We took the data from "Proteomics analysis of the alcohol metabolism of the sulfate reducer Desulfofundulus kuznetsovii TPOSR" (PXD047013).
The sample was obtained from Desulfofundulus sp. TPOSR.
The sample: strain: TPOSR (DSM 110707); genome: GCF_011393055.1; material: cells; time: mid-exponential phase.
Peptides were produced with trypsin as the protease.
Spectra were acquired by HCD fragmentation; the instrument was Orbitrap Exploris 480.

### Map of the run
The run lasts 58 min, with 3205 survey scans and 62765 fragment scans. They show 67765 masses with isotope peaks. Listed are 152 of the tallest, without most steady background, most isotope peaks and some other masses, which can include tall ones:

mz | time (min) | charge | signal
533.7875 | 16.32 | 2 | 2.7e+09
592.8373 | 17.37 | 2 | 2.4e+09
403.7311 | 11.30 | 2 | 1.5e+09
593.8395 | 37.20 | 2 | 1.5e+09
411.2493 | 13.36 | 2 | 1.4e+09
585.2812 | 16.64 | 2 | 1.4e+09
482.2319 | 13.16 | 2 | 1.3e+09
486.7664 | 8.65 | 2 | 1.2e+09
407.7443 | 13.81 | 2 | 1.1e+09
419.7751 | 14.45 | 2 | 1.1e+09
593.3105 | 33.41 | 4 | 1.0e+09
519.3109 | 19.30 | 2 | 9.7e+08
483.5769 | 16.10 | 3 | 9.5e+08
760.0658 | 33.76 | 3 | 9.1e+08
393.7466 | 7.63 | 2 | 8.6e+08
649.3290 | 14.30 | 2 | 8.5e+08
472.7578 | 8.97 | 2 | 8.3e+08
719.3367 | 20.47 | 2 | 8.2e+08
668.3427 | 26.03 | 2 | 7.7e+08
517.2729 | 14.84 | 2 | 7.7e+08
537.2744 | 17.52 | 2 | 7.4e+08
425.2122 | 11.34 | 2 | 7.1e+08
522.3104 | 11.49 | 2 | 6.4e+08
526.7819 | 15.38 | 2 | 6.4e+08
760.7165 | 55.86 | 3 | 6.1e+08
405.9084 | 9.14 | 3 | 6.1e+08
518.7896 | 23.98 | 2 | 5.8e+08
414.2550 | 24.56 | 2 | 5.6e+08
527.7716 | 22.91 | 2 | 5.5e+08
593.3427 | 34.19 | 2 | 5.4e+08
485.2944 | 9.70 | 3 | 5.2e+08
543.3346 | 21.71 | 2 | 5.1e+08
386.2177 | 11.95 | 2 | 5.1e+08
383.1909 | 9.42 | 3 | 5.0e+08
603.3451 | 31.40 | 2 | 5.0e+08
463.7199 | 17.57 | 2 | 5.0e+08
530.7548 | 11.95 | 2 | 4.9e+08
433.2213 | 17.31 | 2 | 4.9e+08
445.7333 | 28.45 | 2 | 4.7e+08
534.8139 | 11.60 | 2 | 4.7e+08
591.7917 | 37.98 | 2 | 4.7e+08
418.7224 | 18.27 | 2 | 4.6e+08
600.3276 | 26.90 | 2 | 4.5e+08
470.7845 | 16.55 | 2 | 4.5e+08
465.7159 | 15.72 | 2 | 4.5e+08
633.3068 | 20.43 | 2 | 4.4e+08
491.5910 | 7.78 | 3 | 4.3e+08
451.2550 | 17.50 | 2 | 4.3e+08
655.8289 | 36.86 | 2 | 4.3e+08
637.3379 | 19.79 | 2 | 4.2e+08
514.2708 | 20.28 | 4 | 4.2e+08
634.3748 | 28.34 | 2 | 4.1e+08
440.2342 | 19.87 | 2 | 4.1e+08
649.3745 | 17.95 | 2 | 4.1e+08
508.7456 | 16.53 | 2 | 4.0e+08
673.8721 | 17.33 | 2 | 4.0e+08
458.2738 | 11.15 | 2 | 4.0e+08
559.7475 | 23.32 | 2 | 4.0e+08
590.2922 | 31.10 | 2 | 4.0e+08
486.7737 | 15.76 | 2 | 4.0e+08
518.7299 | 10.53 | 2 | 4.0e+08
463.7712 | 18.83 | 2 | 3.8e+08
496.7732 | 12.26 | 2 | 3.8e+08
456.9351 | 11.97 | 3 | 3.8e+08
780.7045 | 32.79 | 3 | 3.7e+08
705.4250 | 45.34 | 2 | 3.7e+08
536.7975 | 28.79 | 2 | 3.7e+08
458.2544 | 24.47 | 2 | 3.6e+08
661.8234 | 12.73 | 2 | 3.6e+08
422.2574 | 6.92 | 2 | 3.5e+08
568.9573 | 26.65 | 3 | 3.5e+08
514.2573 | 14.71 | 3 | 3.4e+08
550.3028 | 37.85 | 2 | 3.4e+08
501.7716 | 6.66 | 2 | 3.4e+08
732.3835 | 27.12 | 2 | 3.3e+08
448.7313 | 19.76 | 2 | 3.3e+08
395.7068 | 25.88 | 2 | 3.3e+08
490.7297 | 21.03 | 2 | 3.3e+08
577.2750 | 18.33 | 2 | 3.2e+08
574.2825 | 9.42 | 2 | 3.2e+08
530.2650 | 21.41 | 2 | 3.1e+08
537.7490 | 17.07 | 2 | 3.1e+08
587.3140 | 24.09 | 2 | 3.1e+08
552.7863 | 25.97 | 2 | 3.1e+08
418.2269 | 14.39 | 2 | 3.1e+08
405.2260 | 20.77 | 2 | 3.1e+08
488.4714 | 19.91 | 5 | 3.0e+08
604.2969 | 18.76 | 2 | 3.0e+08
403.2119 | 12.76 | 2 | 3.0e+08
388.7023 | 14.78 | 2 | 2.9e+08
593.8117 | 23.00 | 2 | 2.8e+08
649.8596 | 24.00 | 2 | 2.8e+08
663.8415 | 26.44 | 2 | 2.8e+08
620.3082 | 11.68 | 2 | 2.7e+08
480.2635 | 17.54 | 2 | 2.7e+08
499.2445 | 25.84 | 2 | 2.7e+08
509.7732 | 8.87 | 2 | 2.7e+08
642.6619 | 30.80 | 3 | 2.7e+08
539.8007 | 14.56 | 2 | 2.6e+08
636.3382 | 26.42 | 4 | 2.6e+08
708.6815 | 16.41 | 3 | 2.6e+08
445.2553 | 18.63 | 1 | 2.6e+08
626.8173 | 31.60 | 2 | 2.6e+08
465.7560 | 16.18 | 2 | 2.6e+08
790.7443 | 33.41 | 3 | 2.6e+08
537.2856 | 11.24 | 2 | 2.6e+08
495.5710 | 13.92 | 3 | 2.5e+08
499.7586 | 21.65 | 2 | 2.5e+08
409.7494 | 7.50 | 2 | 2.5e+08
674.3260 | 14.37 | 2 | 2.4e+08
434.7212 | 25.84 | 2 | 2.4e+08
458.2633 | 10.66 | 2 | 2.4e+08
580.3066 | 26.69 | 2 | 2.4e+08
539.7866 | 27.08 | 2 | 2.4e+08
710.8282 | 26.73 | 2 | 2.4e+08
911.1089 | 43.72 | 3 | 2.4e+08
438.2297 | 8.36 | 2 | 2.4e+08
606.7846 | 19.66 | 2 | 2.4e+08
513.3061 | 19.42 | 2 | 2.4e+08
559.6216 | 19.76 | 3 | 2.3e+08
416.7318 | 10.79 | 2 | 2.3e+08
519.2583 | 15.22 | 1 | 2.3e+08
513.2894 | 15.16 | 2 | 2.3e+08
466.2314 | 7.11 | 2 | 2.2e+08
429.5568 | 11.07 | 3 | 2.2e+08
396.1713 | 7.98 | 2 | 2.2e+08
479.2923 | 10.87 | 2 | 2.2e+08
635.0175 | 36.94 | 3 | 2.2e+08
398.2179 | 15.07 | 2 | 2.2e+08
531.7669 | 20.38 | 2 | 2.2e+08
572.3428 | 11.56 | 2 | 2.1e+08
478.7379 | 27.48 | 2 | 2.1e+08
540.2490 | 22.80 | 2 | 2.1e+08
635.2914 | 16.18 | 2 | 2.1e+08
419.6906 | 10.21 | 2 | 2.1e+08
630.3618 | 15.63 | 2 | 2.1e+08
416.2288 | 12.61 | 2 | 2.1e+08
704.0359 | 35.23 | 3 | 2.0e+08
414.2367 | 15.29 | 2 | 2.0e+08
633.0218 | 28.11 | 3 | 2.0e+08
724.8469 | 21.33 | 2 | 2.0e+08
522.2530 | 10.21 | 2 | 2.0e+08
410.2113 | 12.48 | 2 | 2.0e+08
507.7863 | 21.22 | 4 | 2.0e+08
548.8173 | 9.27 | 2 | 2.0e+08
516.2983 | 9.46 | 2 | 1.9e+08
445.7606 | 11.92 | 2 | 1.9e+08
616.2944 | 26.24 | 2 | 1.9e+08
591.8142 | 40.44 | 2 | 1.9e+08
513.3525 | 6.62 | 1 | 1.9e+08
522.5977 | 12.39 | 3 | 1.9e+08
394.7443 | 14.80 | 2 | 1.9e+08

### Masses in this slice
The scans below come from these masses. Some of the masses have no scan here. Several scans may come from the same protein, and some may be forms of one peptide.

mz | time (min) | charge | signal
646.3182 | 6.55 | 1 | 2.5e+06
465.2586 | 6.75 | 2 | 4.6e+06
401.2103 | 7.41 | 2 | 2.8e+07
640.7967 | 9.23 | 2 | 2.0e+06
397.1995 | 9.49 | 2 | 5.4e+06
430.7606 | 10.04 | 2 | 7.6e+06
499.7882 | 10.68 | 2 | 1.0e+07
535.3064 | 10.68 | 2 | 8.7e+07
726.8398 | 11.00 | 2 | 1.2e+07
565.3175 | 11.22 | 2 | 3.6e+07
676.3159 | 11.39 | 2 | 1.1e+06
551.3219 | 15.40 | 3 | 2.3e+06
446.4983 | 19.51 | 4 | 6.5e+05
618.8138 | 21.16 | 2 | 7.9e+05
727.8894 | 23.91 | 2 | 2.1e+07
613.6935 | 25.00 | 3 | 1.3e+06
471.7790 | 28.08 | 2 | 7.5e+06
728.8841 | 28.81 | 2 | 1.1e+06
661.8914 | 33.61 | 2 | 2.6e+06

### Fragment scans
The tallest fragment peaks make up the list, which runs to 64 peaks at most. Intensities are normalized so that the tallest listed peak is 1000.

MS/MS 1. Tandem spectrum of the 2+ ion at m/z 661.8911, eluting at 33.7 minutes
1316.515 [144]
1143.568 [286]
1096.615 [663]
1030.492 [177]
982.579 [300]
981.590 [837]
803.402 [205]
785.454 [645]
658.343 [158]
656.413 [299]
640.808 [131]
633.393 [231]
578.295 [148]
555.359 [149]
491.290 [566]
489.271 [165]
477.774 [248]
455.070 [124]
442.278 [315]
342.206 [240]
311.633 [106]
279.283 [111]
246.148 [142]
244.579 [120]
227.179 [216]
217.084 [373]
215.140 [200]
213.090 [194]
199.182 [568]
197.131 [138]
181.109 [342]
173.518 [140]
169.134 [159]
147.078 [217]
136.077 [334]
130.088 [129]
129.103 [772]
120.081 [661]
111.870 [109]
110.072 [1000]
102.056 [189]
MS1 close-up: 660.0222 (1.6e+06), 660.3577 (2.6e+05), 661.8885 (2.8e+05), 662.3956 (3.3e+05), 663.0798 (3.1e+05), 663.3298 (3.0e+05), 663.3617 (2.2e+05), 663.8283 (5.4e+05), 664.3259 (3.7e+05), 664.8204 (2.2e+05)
Possible peptides:
1. LIDPVETLPGIR - 99%
From: N(4)-bis(aminopropyl)spermidine synthase (bpsA, A0A1M6B2Q3, Desulfofundulus thermosubterraneus)
Peaks accounted for:
- 102.06: imm(E)
- 199.18: a2
- 227.18: b2
- 342.21: b3
- 442.28: y4
- 491.29: y9^2
- 555.36: y5
- 656.41: y6
- 785.45: y7
- 981.59: y9
- 1096.62: y10

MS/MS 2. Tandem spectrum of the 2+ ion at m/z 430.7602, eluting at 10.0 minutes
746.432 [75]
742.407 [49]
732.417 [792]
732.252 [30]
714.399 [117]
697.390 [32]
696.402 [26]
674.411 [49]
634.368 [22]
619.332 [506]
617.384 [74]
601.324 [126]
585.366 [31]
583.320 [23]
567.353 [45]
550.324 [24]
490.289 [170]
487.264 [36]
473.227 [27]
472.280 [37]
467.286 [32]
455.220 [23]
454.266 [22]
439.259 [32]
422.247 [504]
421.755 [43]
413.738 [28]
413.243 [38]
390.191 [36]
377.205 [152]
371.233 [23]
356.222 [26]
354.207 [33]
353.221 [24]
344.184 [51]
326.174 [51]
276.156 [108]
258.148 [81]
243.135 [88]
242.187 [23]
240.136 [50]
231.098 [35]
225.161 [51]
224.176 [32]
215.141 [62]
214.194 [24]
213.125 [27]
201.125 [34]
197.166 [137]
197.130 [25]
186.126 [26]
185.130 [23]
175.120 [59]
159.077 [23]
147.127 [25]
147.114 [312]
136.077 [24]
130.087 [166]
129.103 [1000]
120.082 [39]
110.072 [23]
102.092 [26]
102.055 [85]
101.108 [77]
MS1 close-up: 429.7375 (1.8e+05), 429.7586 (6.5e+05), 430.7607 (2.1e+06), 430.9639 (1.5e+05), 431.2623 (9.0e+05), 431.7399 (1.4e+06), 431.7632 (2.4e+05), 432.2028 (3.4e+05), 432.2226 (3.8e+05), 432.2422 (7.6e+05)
Possible peptides:
1. KLELTEK - 99%
From: Small ribosomal subunit protein uS5 (rpsE, A0A1M6G9G6, Desulfofundulus thermosubterraneus)
Peaks accounted for:
- 101.11: a1
- 102.06: imm(E)
- 129.10: y1-H2O
- 130.09: y1-NH3
- 147.11: y1
- 197.13: internal LT-H2O
- 214.19: a2
- 215.14: internal LT
- 224.18: b2-H2O
- 225.16: b2-NH3
- 231.10: internal TE
- 242.19: b2
- 243.14: internal LE
- 258.15: y2-H2O
- 276.16: y2
- 326.17: internal ELT-H2O
- 344.18: internal ELT
- 353.22: b3-H2O
- 354.21: b3-NH3
- 356.22: internal LEL
- 371.23: b3
- 377.21: y3
- 421.76: p-H2O^2
- 422.25: p-NH3^2
- 467.29: b4-NH3
- 472.28: y4-H2O
- 473.23: internal ELTE
- 490.29: y4
- 567.35: b5-H2O
- 585.37: b5
- 601.32: y5-H2O
- 619.33: y5
- 696.40: b6-H2O
- 732.42: y6

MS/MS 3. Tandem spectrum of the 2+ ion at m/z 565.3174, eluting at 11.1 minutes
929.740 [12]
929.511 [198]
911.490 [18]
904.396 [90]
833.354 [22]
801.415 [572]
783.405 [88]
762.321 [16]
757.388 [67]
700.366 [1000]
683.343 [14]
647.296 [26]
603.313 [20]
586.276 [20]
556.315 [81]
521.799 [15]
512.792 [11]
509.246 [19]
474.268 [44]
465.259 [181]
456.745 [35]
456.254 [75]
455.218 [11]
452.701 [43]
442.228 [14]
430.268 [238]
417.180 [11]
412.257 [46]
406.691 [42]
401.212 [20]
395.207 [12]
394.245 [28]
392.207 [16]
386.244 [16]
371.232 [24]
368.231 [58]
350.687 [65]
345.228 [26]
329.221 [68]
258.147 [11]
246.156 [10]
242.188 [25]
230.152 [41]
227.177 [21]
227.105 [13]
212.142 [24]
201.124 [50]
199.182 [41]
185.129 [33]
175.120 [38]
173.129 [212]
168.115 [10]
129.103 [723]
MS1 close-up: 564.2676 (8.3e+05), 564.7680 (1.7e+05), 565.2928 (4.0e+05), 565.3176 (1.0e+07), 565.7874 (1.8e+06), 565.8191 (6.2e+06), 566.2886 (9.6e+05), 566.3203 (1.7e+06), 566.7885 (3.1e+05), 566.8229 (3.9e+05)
Possible peptides:
1. SLKTPEEVAR - 99%
From: Small ribosomal subunit protein uS5 (rpsE, A0A1M6G9G6, Desulfofundulus thermosubterraneus)
Peaks accounted for:
- 173.13: a2
- 175.12: y1
- 201.12: b2
- 212.14: internal KT-H2O
- 227.11: internal PE
- 230.15: internal KT
- 242.19: internal LK
- 246.16: y2
- 329.22: b3
- 345.23: y3
- 350.69: y6^2
- 392.21: y7-H2O^2
- 401.21: y7^2
- 412.26: b4-H2O
- 430.27: b4
- 455.22: internal PEEV
- 456.75: y8-NH3^2
- 465.26: y8^2
- 474.27: y4
- 512.79: y9-H2O^2
- 521.80: y9^2
- 556.32: p-H2O^2
- 603.31: y5
- 683.34: y6-NH3
- 700.37: y6
- 783.41: y7-H2O
- 801.42: y7
- 929.51: y8

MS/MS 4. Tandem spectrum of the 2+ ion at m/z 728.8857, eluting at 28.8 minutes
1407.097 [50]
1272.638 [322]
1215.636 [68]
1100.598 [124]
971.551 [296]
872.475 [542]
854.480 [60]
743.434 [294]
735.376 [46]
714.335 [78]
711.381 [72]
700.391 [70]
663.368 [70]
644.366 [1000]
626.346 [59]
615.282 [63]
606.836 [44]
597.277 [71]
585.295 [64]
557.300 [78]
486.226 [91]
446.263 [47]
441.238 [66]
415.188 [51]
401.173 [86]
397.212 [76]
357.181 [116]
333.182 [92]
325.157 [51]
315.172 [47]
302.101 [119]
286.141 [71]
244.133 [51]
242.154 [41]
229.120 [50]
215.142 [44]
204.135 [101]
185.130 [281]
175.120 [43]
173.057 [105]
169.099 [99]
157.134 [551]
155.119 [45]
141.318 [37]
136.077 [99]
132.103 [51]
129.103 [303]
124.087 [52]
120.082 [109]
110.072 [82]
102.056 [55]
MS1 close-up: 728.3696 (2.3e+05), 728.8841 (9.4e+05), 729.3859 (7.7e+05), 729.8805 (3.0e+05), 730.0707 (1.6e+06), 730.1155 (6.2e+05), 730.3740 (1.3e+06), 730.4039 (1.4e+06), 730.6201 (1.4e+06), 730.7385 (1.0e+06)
Possible peptides:
1. ALGDEVEVPTLEGK - 99%
From: Chaperone protein DnaJ (dnaJ, A0A1M6AB14, Desulfofundulus thermosubterraneus)
Peaks accounted for:
- 102.06: imm(E)
- 129.10: y1-H2O
- 157.13: a2
- 173.06: internal GD
- 185.13: b2
- 204.14: y2
- 215.14: internal TL
- 229.12: internal EV
- 242.15: b3
- 286.14: internal LGD
- 302.10: internal GDE
- 315.17: y3-H2O
- 333.18: y3
- 357.18: b4
- 415.19: internal LGDE
- 441.24: internal PTLE
- 446.26: y4
- 486.23: b5
- 557.30: a6
- 585.30: b6
- 626.35: y6-H2O
- 644.37: y6
- 714.34: b7
- 743.43: y7
- 854.48: y8-H2O
- 872.48: y8
- 971.55: y9
- 1100.60: y10
- 1215.64: y11
- 1272.64: y12

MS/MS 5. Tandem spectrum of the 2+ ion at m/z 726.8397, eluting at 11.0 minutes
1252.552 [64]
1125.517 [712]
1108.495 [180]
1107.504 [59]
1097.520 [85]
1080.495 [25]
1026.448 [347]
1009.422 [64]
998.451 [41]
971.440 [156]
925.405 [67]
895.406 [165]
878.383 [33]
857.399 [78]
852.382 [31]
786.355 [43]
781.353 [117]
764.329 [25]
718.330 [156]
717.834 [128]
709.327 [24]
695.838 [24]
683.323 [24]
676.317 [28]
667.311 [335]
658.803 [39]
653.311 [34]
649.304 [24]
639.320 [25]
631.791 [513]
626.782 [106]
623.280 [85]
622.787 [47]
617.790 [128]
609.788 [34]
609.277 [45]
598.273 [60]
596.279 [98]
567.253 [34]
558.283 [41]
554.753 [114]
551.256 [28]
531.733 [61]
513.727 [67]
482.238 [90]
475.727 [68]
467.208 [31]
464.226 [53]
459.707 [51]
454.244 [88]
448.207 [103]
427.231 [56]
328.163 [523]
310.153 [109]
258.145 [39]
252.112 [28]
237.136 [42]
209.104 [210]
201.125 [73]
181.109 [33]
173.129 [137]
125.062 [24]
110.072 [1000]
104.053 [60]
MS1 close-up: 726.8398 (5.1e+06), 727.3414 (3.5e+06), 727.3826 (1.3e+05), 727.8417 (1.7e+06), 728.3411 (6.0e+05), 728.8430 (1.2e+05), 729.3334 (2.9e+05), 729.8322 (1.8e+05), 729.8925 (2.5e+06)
Possible peptides:
1. SLGSHNANNMVHAT - 99%
From: Small ribosomal subunit protein uS5 (rpsE, A0A1M6G9G6, Desulfofundulus thermosubterraneus)
Peaks accounted for:
- 104.05: imm(M)
- 110.07: imm(H)
- 173.13: a2
- 181.11: internal HA-CO
- 201.13: b2
- 209.10: internal HA
- 237.14: internal VH
- 252.11: internal HN
- 258.15: b3
- 310.15: y3-H2O
- 328.16: y3
- 427.23: y4
- 448.21: b9^2
- 454.24: a5
- 464.23: b5-H2O
- 482.24: b5
- 513.73: b10^2
- 554.75: y10^2
- 596.28: b6
- 598.27: y11^2
- 622.79: b12-H2O^2
- 623.28: b12-NH3^2
- 626.78: y12^2
- 631.79: b12^2
- 639.32: a7
- 649.30: b7-H2O
- 658.80: b13-NH3^2
- 667.31: b7
- 683.32: y13^2
- 717.83: p-H2O^2
- 718.33: p-NH3^2
- 764.33: b8-NH3
- 781.35: b8
- 786.36: y7
- 857.40: y8
- 878.38: b9-NH3
- 895.41: b9
- 971.44: y9
- 998.45: a10
- 1009.42: b10-NH3
- 1026.45: b10
- 1097.52: a11
- 1107.50: b11-H2O
- 1108.50: y10
- 1125.52: b11
- 1252.55: y12

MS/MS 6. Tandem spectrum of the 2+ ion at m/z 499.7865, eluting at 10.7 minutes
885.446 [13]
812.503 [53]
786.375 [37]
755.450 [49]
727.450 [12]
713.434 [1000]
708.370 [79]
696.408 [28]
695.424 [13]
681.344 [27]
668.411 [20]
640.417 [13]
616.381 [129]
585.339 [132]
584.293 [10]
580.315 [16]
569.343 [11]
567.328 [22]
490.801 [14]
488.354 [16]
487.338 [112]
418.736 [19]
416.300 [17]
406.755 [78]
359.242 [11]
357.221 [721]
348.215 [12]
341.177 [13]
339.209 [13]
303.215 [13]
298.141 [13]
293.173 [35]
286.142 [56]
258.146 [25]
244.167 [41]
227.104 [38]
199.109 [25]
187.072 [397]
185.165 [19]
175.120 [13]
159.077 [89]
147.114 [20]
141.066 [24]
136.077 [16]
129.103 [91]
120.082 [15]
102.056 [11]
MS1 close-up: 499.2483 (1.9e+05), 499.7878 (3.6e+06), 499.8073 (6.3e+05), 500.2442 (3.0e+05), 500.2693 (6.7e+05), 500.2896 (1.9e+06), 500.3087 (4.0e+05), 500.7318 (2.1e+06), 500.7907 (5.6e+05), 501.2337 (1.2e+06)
Possible peptides:
1. GEVPEAIRK - 99%
From: Small ribosomal subunit protein uS5 (rpsE, A0A1M6G9G6, Desulfofundulus thermosubterraneus)
Peaks accounted for:
- 102.06: imm(E)
- 129.10: y1-H2O
- 147.11: y1
- 159.08: a2
- 187.07: b2
- 199.11: internal PE-CO
- 227.10: internal PE
- 258.15: a3
- 286.14: b3
- 298.14: internal PEA
- 303.22: y2
- 348.22: y6-H2O^2
- 357.22: y6^2
- 406.76: y7^2
- 416.30: y3
- 487.34: y4
- 567.33: internal PEAIR
- 616.38: y5
- 695.42: y6-H2O
- 696.41: y6-NH3
- 713.43: y6
- 812.50: y7

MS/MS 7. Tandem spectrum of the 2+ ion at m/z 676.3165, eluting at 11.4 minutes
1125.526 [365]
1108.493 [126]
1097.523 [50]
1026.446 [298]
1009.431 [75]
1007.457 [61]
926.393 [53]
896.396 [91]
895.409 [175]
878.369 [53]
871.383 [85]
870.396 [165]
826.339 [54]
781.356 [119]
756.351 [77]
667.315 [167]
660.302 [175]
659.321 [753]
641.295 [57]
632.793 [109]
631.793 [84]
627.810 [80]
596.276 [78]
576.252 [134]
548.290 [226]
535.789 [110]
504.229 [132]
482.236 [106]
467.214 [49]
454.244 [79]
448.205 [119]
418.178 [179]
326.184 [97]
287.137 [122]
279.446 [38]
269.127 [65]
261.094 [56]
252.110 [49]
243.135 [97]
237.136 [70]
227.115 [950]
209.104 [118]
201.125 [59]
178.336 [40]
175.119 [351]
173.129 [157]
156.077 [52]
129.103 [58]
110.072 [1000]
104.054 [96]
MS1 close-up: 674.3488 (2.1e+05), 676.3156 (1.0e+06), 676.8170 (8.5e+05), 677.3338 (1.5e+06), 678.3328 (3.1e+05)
Relative to scan 5, the neutral mass is about 101.05 Da lighter. The peaks in common include scan 5's b6, b7, b8, b9, b9^2, b10, b11 and b12^2. Shifted by that mass: scan 5's y3 to 227.12 (y2 here), y4 to 326.18 (y3 here), y8 to 756.35 (y7 here), y9 to 870.40 (y8 here), y10 to 1007.46 (y9 here).
Possible peptides:
1. SLGSHNANNMVHA - 99%
From: Small ribosomal subunit protein uS5 (rpsE, A0A1M6G9G6, Desulfofundulus thermosubterraneus)
Peaks accounted for:
- 104.05: imm(M)
- 110.07: imm(H)
- 173.13: a2
- 201.13: b2
- 209.10: y2-H2O
- 227.12: y2
- 237.14: internal VH
- 252.11: internal HN
- 326.18: y3
- 448.21: b9^2
- 454.24: a5
- 482.24: b5
- 504.23: y9^2
- 576.25: y11^2
- 596.28: b6
- 631.79: b12^2
- 632.79: y12^2
- 667.32: b7
- 756.35: y7
- 781.36: b8
- 870.40: y8
- 878.37: b9-NH3
- 895.41: b9
- 1007.46: y9
- 1009.43: b10-NH3
- 1026.45: b10
- 1097.52: a11
- 1108.49: b11-NH3
- 1125.53: b11

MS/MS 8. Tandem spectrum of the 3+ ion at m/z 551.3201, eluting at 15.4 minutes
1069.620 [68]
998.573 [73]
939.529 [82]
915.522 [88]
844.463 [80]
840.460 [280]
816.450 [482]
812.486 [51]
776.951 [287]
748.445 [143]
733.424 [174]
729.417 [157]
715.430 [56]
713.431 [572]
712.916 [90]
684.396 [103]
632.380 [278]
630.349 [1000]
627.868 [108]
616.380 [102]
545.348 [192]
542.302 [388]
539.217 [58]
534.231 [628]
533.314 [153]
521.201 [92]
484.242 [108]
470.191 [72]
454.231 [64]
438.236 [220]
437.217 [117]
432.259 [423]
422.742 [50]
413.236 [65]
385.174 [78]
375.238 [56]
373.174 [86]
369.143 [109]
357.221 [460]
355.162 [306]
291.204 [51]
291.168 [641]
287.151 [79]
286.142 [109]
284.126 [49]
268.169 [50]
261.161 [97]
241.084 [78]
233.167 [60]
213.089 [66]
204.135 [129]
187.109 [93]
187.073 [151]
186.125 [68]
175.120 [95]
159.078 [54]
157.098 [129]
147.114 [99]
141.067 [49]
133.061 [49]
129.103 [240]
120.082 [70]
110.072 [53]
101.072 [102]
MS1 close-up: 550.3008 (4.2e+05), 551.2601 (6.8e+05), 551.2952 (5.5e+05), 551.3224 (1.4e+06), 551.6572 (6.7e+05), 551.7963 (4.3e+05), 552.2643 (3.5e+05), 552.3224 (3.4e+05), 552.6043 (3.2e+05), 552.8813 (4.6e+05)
Against scan 6, this peptide measures about 653.38 Da heavier. Shared peaks include scan 6's y1, y5, y6, y6^2 and y7. Moved by the same mass: that scan's b2 to 840.46 (b10 here), b3 to 939.53 (b11 here).
Possible peptides:
1. VGAGLGKAGEVPEAIRK - 90%
From: Small ribosomal subunit protein uS5 (rpsE, A0A1M6G9G6, Desulfofundulus thermosubterraneus)
Peaks accounted for:
- 129.10: a2
- 147.11: y1
- 157.10: b2
- 286.14: internal GEV
- 357.22: y6^2
- 616.38: y5
- 627.87: y12^2
- 684.40: y13^2
- 712.92: y14^2
- 713.43: y6
- 748.45: y15^2
- 776.95: y16^2
- 812.49: y7
- 840.46: b10
- 939.53: b11
- 998.57: y9
- 1069.62: y10

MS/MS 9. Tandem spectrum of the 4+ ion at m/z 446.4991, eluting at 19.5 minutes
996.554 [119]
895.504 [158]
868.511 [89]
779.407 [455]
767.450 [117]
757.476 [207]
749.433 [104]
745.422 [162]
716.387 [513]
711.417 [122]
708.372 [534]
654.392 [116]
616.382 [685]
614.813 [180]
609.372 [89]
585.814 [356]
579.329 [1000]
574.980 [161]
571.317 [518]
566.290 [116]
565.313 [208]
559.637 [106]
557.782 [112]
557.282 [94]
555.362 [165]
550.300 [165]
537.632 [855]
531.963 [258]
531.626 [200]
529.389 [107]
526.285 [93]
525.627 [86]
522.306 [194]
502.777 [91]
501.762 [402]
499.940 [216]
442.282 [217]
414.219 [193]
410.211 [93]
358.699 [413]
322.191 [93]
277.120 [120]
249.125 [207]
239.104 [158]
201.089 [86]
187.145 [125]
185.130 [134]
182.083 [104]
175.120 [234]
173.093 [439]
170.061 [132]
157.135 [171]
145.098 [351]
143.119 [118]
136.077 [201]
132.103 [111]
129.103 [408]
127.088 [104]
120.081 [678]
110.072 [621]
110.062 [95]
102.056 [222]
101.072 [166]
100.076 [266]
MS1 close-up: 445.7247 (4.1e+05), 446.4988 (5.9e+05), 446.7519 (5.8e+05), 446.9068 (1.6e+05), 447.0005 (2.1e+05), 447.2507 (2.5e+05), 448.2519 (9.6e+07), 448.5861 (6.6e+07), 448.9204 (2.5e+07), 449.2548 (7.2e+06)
Possible peptides:
1. ATIRIPEGTQHGTVFR - 99%
From: Chaperone protein DnaJ (dnaJ, A0A1M6AB14, Desulfofundulus thermosubterraneus)
Peaks accounted for:
- 101.07: imm(Q)
- 102.06: imm(E)
- 110.07: imm(H)
- 120.08: imm(F)
- 145.10: a2
- 173.09: b2
- 175.12: y1
- 322.19: y2
- 358.70: y6^2
- 410.21: y11^3
- 414.22: y7-NH3^2
- 442.28: b4
- 499.94: y13^3
- 501.76: y9^2
- 522.31: y4
- 537.63: y14^3
- 555.36: b5
- 557.28: y10-H2O^2
- 557.78: y10-H2O^2 iso1
- 566.29: y10^2
- 571.32: y15^3
- 579.33: y5
- 614.81: y11^2
- 716.39: y6

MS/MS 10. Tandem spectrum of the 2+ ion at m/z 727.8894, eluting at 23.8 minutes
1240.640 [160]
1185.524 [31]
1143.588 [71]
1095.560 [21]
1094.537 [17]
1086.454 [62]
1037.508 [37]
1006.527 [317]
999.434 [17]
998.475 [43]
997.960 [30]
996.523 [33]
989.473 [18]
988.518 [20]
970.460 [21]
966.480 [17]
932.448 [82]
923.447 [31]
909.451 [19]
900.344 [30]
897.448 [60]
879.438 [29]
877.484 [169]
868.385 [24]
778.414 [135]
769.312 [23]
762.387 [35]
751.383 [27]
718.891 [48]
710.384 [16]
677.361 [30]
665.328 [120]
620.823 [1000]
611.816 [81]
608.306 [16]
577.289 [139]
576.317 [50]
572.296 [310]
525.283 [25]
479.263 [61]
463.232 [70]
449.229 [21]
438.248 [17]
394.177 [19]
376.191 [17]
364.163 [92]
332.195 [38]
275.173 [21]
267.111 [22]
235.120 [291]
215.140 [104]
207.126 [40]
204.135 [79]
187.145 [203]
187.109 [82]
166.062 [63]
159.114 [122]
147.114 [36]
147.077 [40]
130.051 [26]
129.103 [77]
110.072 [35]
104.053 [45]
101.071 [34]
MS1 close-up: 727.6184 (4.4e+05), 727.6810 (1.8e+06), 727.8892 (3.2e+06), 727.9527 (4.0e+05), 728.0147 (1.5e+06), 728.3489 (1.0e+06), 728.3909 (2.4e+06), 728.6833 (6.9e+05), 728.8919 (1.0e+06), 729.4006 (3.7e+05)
Possible peptides:
1. TIPHEVIGEFGAGK - 99%
From: Small ribosomal subunit protein uS5 (rpsE, A0A1M6G9G6, Desulfofundulus thermosubterraneus)
Peaks accounted for:
- 110.07: imm(H)
- 129.10: y1-H2O
- 147.11: y1
- 187.11: y2-NH3
- 187.15: a2
- 204.14: y2
- 207.13: internal PH-CO
- 215.14: b2
- 235.12: internal PH
- 267.11: internal HE
- 275.17: y3
- 332.20: y4
- 364.16: internal PHE
- 463.23: internal PHEV
- 479.26: y5
- 572.30: y11^2
- 576.32: internal PHEVI
- 608.31: y6
- 611.82: y12-H2O^2
- 620.82: y12^2
- 665.33: y7
- 677.36: b6
- 718.89: p-H2O^2
- 778.41: y8
- 877.48: y9
- 988.52: y10-H2O
- 1006.53: y10
- 1143.59: y11
- 1240.64: y12

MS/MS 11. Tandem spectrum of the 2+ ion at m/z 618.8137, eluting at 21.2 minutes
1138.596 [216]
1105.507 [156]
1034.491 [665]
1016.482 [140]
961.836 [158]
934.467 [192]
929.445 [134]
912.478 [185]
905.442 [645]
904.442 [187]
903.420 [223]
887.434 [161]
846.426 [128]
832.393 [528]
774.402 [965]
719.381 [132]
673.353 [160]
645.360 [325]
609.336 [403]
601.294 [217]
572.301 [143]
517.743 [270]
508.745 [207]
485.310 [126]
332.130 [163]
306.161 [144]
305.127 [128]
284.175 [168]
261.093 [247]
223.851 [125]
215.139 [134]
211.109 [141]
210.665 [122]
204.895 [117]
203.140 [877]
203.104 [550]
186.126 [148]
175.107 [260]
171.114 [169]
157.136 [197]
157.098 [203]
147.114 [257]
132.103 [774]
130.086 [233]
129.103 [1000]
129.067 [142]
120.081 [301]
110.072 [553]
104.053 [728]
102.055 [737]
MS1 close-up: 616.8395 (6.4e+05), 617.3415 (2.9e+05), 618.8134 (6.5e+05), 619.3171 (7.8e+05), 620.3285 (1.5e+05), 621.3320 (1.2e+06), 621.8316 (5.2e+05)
Possible peptides:
1. TTGKTGVEMEAL - 99%
From: Cyclic pyranopterin monophosphate synthase (moaC, A0A1M6ACD7, Desulfofundulus thermosubterraneus)
Peaks accounted for:
- 102.06: imm(E)
- 104.05: imm(M)
- 129.10: internal GV-CO
- 132.10: y1
- 157.10: internal GV
- 175.11: a2
- 186.13: internal GK
- 203.10: b2
- 203.14: y2
- 261.09: internal EM
- 332.13: internal MEA
- 508.75: b10-H2O^2
- 517.74: b10^2
- 645.36: b7
- 774.40: b8
- 887.43: b9-H2O
- 905.44: b9
- 1016.48: b10-H2O
- 1034.49: b10

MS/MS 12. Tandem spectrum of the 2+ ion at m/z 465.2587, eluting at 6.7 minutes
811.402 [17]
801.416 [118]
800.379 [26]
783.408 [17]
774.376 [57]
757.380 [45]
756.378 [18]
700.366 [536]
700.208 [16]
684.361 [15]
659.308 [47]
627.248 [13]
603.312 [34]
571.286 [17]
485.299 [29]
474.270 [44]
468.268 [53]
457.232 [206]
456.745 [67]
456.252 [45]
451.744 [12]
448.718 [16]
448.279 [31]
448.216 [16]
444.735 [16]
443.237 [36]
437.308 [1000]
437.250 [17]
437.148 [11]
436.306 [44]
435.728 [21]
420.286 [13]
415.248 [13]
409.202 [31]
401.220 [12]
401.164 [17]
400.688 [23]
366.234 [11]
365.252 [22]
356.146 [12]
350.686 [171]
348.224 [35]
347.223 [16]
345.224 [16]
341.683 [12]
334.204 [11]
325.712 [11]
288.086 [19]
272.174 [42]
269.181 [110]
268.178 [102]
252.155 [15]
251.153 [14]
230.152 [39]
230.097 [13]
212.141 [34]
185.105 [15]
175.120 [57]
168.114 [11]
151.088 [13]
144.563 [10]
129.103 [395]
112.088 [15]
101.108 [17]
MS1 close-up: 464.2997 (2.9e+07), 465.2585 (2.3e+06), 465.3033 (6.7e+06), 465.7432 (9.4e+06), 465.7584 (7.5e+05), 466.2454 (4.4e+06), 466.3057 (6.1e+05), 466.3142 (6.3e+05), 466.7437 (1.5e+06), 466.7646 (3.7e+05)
Compared with scan 3, the neutral mass is about 200.12 Da lighter. The peaks in common include scan 3's y1, y3, y4, y5, y6, y6^2 and y7. Shifted by that mass: that scan's b4 to 230.15 (b2 here).
Possible peptides:
1. KTPEEVAR - 99%
From: Small ribosomal subunit protein uS5 (rpsE, A0A1M6G9G6, Desulfofundulus thermosubterraneus)
Peaks accounted for:
- 101.11: a1
- 112.09: imm(R-NH3)
- 175.12: y1
- 212.14: b2-H2O
- 230.15: b2
- 341.68: y6-H2O^2
- 345.22: y3
- 350.69: y6^2
- 356.15: internal PEE
- 456.25: b4
- 456.75: p-NH3^2
- 474.27: y4
- 603.31: y5
- 684.36: b6
- 700.37: y6
- 783.41: y7-H2O
- 801.42: y7

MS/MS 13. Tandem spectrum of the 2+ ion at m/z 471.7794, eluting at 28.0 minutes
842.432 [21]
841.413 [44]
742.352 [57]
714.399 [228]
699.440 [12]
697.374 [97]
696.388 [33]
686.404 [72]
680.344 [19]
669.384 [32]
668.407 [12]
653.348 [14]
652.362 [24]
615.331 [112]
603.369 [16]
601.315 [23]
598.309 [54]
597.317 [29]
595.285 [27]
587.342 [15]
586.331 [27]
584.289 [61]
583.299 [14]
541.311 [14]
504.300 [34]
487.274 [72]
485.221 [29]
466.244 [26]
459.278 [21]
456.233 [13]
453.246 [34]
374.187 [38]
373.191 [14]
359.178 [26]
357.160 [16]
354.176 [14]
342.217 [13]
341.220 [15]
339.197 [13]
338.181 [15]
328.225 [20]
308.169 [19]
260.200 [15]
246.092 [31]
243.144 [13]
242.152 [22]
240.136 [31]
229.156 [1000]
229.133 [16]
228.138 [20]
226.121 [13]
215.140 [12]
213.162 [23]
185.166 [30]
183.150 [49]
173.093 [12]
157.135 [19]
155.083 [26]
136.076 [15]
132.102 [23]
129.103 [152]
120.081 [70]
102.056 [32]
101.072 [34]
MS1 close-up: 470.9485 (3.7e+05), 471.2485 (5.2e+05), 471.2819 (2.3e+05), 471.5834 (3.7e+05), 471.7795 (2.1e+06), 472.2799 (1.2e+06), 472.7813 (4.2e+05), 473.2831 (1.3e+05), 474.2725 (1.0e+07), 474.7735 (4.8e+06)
Possible peptides:
1. KNMIQVPL - 99%
From: Small ribosomal subunit protein uS5 (rpsE, A0A1M6G9G6, Desulfofundulus thermosubterraneus)
Peaks accounted for:
- 101.07: imm(Q)
- 132.10: y1
- 226.12: b2-NH3
- 228.14: internal QV
- 229.16: y2
- 242.15: internal IQ
- 243.14: b2
- 246.09: internal NM
- 308.17: b5^2
- 328.23: y3
- 341.22: internal IQV
- 357.16: b3-NH3
- 359.18: internal NMI
- 373.19: internal MIQ
- 374.19: b3
- 459.28: a4
- 487.27: b4
- 597.32: b5-H2O
- 598.31: b5-NH3
- 615.33: b5
- 686.40: a6
- 696.39: b6-H2O
- 697.37: b6-NH3
- 714.40: b6

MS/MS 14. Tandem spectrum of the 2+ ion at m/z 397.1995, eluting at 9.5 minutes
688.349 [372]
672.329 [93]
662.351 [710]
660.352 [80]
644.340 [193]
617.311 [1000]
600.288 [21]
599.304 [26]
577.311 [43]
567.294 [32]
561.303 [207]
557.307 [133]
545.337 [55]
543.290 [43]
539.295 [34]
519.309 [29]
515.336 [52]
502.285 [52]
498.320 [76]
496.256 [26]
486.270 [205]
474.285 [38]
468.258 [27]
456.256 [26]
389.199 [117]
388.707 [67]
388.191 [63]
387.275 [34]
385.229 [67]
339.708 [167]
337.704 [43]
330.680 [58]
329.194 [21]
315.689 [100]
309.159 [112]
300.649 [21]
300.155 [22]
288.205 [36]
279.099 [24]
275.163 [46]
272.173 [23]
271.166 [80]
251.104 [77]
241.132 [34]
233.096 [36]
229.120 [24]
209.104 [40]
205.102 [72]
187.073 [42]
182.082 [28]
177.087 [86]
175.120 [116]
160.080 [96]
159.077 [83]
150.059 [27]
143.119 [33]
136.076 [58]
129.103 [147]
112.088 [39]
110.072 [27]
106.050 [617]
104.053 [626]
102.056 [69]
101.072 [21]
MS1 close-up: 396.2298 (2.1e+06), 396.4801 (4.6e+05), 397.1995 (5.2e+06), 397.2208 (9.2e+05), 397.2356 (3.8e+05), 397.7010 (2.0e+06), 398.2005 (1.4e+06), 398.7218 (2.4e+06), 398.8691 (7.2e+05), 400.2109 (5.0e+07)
Possible peptides:
1. MTRIDAS - 98%
From: Small ribosomal subunit protein uS5 (rpsE, A0A1M6G9G6, Desulfofundulus thermosubterraneus)
Peaks accounted for:
- 104.05: imm(M)
- 106.05: y1
- 112.09: imm(R-NH3)
- 159.08: y2-H2O
- 177.09: y2
- 187.07: internal DA
- 205.10: a2
- 229.12: internal ID
- 233.10: b2
- 300.16: b5-H2O^2
- 300.65: b5-NH3^2
- 309.16: b5^2
- 388.19: p-H2O^2
- 389.20: b3
- 456.26: internal RIDA
- 486.27: internal TRID
- 502.29: b4
- 543.29: y5-H2O
- 561.30: y5
- 599.30: b5-H2O
- 600.29: b5-NH3
- 617.31: b5
- 644.34: y6-H2O
- 660.35: a6
- 662.35: y6
- 688.35: b6

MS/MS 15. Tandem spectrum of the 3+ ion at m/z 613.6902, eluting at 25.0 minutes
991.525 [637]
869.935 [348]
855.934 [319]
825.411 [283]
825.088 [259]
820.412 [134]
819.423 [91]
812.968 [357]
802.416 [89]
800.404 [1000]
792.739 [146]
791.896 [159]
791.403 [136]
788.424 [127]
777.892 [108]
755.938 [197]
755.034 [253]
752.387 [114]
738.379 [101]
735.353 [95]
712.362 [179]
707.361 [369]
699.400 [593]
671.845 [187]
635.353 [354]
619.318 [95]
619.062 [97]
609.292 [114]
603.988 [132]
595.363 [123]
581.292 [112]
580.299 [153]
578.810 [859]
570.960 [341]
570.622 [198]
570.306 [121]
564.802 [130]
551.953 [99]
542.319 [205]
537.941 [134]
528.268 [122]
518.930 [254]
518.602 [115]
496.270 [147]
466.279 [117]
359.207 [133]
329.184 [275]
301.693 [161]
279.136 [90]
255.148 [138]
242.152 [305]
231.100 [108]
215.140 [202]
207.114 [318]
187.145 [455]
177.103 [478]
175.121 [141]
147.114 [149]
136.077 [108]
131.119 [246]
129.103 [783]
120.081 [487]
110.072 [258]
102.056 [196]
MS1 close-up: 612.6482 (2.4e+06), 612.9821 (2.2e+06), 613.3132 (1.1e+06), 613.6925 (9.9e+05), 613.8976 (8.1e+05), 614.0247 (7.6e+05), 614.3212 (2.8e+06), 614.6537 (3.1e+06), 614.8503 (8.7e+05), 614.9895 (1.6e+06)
Possible peptides:
1. TINIKIPAGVDDGTRLR - 99%
From: Chaperone protein DnaJ (dnaJ, A0A1M6AB14, Desulfofundulus thermosubterraneus)
Peaks accounted for:
- 175.12: y1
- 187.15: a2
- 215.14: b2
- 301.69: y5^2
- 329.18: b3
- 359.21: y6^2
- 570.31: y11-NH3^2
- 578.81: y11^2
- 635.35: y12^2
- 699.40: y13^2
- 755.94: y14^2
- 812.97: y15^2

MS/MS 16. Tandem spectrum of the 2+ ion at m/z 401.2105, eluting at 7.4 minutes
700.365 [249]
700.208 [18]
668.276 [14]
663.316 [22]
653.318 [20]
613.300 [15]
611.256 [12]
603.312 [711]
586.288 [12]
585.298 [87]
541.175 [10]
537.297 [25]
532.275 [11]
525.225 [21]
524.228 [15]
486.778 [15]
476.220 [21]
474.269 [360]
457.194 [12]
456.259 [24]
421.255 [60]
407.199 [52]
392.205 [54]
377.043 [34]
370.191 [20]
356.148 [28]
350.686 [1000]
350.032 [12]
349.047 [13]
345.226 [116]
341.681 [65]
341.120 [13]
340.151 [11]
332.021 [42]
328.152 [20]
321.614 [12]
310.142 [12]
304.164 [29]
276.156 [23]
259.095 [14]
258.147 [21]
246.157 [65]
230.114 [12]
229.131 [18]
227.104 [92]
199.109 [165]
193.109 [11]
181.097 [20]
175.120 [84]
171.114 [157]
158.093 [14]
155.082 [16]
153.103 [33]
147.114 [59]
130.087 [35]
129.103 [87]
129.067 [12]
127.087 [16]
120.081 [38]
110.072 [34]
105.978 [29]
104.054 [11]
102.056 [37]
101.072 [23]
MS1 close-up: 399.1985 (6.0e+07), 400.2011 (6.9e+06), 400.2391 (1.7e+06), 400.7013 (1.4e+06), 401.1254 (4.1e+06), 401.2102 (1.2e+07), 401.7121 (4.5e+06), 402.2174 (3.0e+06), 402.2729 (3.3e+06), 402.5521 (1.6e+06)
Compared with scan 12, this peptide measures about 128.10 Da lighter. Recurring here: that scan's y1, y3, y4, y5, y6 and y6^2. Moved by the same mass: scan 12's b4 to 328.15 (b3 here).
Possible peptides:
1. TPEEVAR - 99%
From: Small ribosomal subunit protein uS5 (rpsE, A0A1M6G9G6, Desulfofundulus thermosubterraneus)
Peaks accounted for:
- 102.06: imm(E)
- 158.09: y1-NH3
- 171.11: a2
- 175.12: y1
- 181.10: b2-H2O
- 199.11: b2
- 227.10: internal PE
- 229.13: y2-NH3
- 246.16: y2
- 259.10: internal EE
- 310.14: b3-H2O
- 328.15: b3
- 341.68: y6-H2O^2
- 345.23: y3
- 350.69: y6^2
- 356.15: internal PEE
- 392.21: p-H2O^2
- 456.26: y4-H2O
- 457.19: b4
- 474.27: y4
- 585.30: y5-H2O
- 586.29: y5-NH3
- 603.31: y5
- 700.37: y6

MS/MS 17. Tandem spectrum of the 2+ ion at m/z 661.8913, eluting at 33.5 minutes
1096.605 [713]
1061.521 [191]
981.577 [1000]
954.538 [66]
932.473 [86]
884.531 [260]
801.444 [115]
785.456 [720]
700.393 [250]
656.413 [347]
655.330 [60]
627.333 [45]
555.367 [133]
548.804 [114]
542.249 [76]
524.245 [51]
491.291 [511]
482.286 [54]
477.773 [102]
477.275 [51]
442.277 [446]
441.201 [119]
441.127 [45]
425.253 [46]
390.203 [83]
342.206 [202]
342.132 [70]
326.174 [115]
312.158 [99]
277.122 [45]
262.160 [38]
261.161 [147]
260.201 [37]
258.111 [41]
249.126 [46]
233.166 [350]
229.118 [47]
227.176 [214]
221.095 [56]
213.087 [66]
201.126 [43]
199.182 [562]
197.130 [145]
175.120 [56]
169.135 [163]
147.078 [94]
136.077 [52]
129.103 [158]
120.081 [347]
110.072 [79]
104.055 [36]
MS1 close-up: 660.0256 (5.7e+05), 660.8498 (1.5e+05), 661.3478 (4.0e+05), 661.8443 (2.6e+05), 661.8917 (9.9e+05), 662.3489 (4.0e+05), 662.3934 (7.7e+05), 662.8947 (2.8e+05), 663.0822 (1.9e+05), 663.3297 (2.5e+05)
Same precursor as scan 1 and at about the same time. Recurring here: that scan's b3, y4, y5, y6, y7, y9, y9^2 and y10.
Possible peptides:
1. LIDPVETLPGIR - 99%
From: N(4)-bis(aminopropyl)spermidine synthase (bpsA, A0A1M6B2Q3, Desulfofundulus thermosubterraneus)
Peaks accounted for:
- 169.14: internal PV-CO
- 175.12: y1
- 197.13: internal PV
- 199.18: a2
- 201.13: internal ID-CO
- 213.09: internal DP
- 227.18: b2
- 229.12: internal ID
- 312.16: internal DPV
- 326.17: internal IDP
- 342.21: b3
- 425.25: y4-NH3
- 441.20: internal DPVE
- 442.28: y4
- 482.29: y9-H2O^2
- 491.29: y9^2
- 548.80: y10^2
- 555.37: y5
- 656.41: y6
- 785.46: y7
- 884.53: y8
- 981.58: y9
- 1096.61: y10

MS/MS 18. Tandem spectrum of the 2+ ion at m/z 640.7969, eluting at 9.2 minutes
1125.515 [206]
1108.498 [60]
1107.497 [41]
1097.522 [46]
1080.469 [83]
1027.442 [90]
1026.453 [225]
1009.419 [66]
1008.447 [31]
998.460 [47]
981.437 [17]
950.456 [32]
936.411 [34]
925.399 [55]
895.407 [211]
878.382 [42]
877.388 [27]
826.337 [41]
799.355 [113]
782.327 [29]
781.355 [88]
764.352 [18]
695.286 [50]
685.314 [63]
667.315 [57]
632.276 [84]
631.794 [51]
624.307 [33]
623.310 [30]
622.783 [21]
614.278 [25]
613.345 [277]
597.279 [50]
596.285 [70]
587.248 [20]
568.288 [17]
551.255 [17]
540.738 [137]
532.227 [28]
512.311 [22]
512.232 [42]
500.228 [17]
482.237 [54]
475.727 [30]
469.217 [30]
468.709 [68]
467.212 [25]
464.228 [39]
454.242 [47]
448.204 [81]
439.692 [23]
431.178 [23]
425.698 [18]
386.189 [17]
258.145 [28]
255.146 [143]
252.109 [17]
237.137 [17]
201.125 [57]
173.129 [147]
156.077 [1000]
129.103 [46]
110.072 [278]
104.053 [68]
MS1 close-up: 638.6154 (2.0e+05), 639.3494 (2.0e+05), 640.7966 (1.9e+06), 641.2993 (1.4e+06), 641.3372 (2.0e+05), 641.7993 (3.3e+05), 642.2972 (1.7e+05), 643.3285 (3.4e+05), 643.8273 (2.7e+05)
Against scan 7, the neutral mass is about 71.04 Da lighter. Shared peaks include scan 7's b5, b6, b7, b8, b9, b9^2, b10 and b11. Shifted by that mass: that scan's y2 to 156.08 (y1 here), y3 to 255.15 (y2 here), y7 to 685.31 (y6 here), y8 to 799.36 (y7 here), y9 to 936.41 (y8 here).
Possible peptides:
1. SLGSHNANNMVH - 99%
From: Small ribosomal subunit protein uS5 (rpsE, A0A1M6G9G6, Desulfofundulus thermosubterraneus)
Peaks accounted for:
- 104.05: imm(M)
- 110.07: imm(H)
- 156.08: y1
- 173.13: a2
- 201.13: b2
- 237.14: y2-H2O
- 252.11: internal HN
- 255.15: y2
- 258.15: b3
- 386.19: y3
- 439.69: b9-NH3^2
- 448.20: b9^2
- 454.24: a5
- 464.23: b5-H2O
- 468.71: y8^2
- 482.24: b5
- 500.23: y4
- 512.23: y9^2
- 532.23: y10-NH3^2
- 540.74: y10^2
- 568.29: a6
- 596.29: b6
- 597.28: y11^2
- 614.28: y5
- 631.79: p-H2O^2
- 632.28: p-NH3^2
- 667.32: b7
- 685.31: y6
- 781.36: b8
- 782.33: y7-NH3
- 799.36: y7
- 877.39: b9-H2O
- 878.38: b9-NH3
- 895.41: b9
- 936.41: y8
- 1008.45: b10-H2O
- 1009.42: b10-NH3
- 1026.45: b10
- 1080.47: y10
- 1097.52: a11
- 1107.50: b11-H2O
- 1108.50: b11-NH3
- 1125.52: b11

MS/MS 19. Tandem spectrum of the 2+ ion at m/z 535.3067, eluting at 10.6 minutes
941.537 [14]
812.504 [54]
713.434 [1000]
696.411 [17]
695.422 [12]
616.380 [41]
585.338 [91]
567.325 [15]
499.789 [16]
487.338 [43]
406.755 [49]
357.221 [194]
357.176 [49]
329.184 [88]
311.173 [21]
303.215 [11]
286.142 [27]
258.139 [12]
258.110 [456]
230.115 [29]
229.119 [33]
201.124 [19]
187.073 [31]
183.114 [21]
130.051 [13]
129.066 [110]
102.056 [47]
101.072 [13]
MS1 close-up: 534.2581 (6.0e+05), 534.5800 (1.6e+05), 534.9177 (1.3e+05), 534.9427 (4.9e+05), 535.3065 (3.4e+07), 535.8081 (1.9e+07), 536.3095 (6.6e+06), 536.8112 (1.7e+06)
Relative to scan 6, the neutral mass is about 71.04 Da heavier. The two peak together, so the shorter may have broken off the longer in the ion source. Recurring here: scan 6's y2, y4, y5, y6, y6^2, y7 and y7^2. Shifted by that mass: scan 6's b2 to 258.11 (b3 here), b3 to 357.18 (b4 here).
Possible peptides:
1. AGEVPEAIRK - 99%
From: Small ribosomal subunit protein uS5 (rpsE, A0A1M6G9G6, Desulfofundulus thermosubterraneus)
Peaks accounted for:
- 101.07: a2
- 102.06: imm(E)
- 129.07: b2
- 187.07: internal GE
- 201.12: internal EV-CO
- 229.12: internal EV
- 230.12: a3
- 258.11: b3
- 286.14: internal GEV
- 303.22: y2
- 329.18: a4
- 357.18: b4
- 357.22: y6^2
- 406.76: y7^2
- 487.34: y4
- 499.79: y9^2
- 567.33: internal PEAIR
- 616.38: y5
- 695.42: y6-H2O
- 696.41: y6-NH3
- 713.43: y6
- 812.50: y7

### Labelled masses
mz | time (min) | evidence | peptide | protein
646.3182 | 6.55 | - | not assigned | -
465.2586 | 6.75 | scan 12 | KTPEEVAR | rpsE
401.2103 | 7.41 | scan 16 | TPEEVAR | rpsE
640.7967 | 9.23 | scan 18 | SLGSHNANNMVH | rpsE
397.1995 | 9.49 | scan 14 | MTRIDAS | rpsE
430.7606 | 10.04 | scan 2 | KLELTEK | rpsE
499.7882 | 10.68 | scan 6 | GEVPEAIRK | rpsE
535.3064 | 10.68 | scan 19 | AGEVPEAIRK | rpsE
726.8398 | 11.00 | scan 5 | SLGSHNANNMVHAT | rpsE
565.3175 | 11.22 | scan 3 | SLKTPEEVAR | rpsE
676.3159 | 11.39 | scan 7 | SLGSHNANNMVHA | rpsE
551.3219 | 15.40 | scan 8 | VGAGLGKAGEVPEAIRK | rpsE
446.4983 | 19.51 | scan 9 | ATIRIPEGTQHGTVFR | dnaJ
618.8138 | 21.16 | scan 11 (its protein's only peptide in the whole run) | TTGKTGVEMEAL | moaC (rests on one peptide)
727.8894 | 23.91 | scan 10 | TIPHEVIGEFGAGK | rpsE
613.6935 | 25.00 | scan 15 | TINIKIPAGVDDGTRLR | dnaJ
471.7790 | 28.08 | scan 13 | KNMIQVPL | rpsE
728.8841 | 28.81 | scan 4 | ALGDEVEVPTLEGK | dnaJ
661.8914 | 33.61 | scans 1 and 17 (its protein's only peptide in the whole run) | LIDPVETLPGIR | bpsA (rests on one peptide)

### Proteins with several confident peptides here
- Scans 2, 3, 5, 6, 7, 8, 10, 12, 13, 14, 16, 18 and 19: 13 peptides of Small ribosomal subunit protein uS5 (rpsE, A0A1M6G9G6, Desulfofundulus thermosubterraneus). These scans cover residues 1-14, 46-62, 69-76, 80-93, 127-140 and 146-155 of its 166 residues.
- Scans 4, 9 and 15: 3 peptides of Chaperone protein DnaJ (dnaJ, A0A1M6AB14, Desulfofundulus thermosubterraneus). These scans cover residues 220-236 and 284-313 of its 378 residues.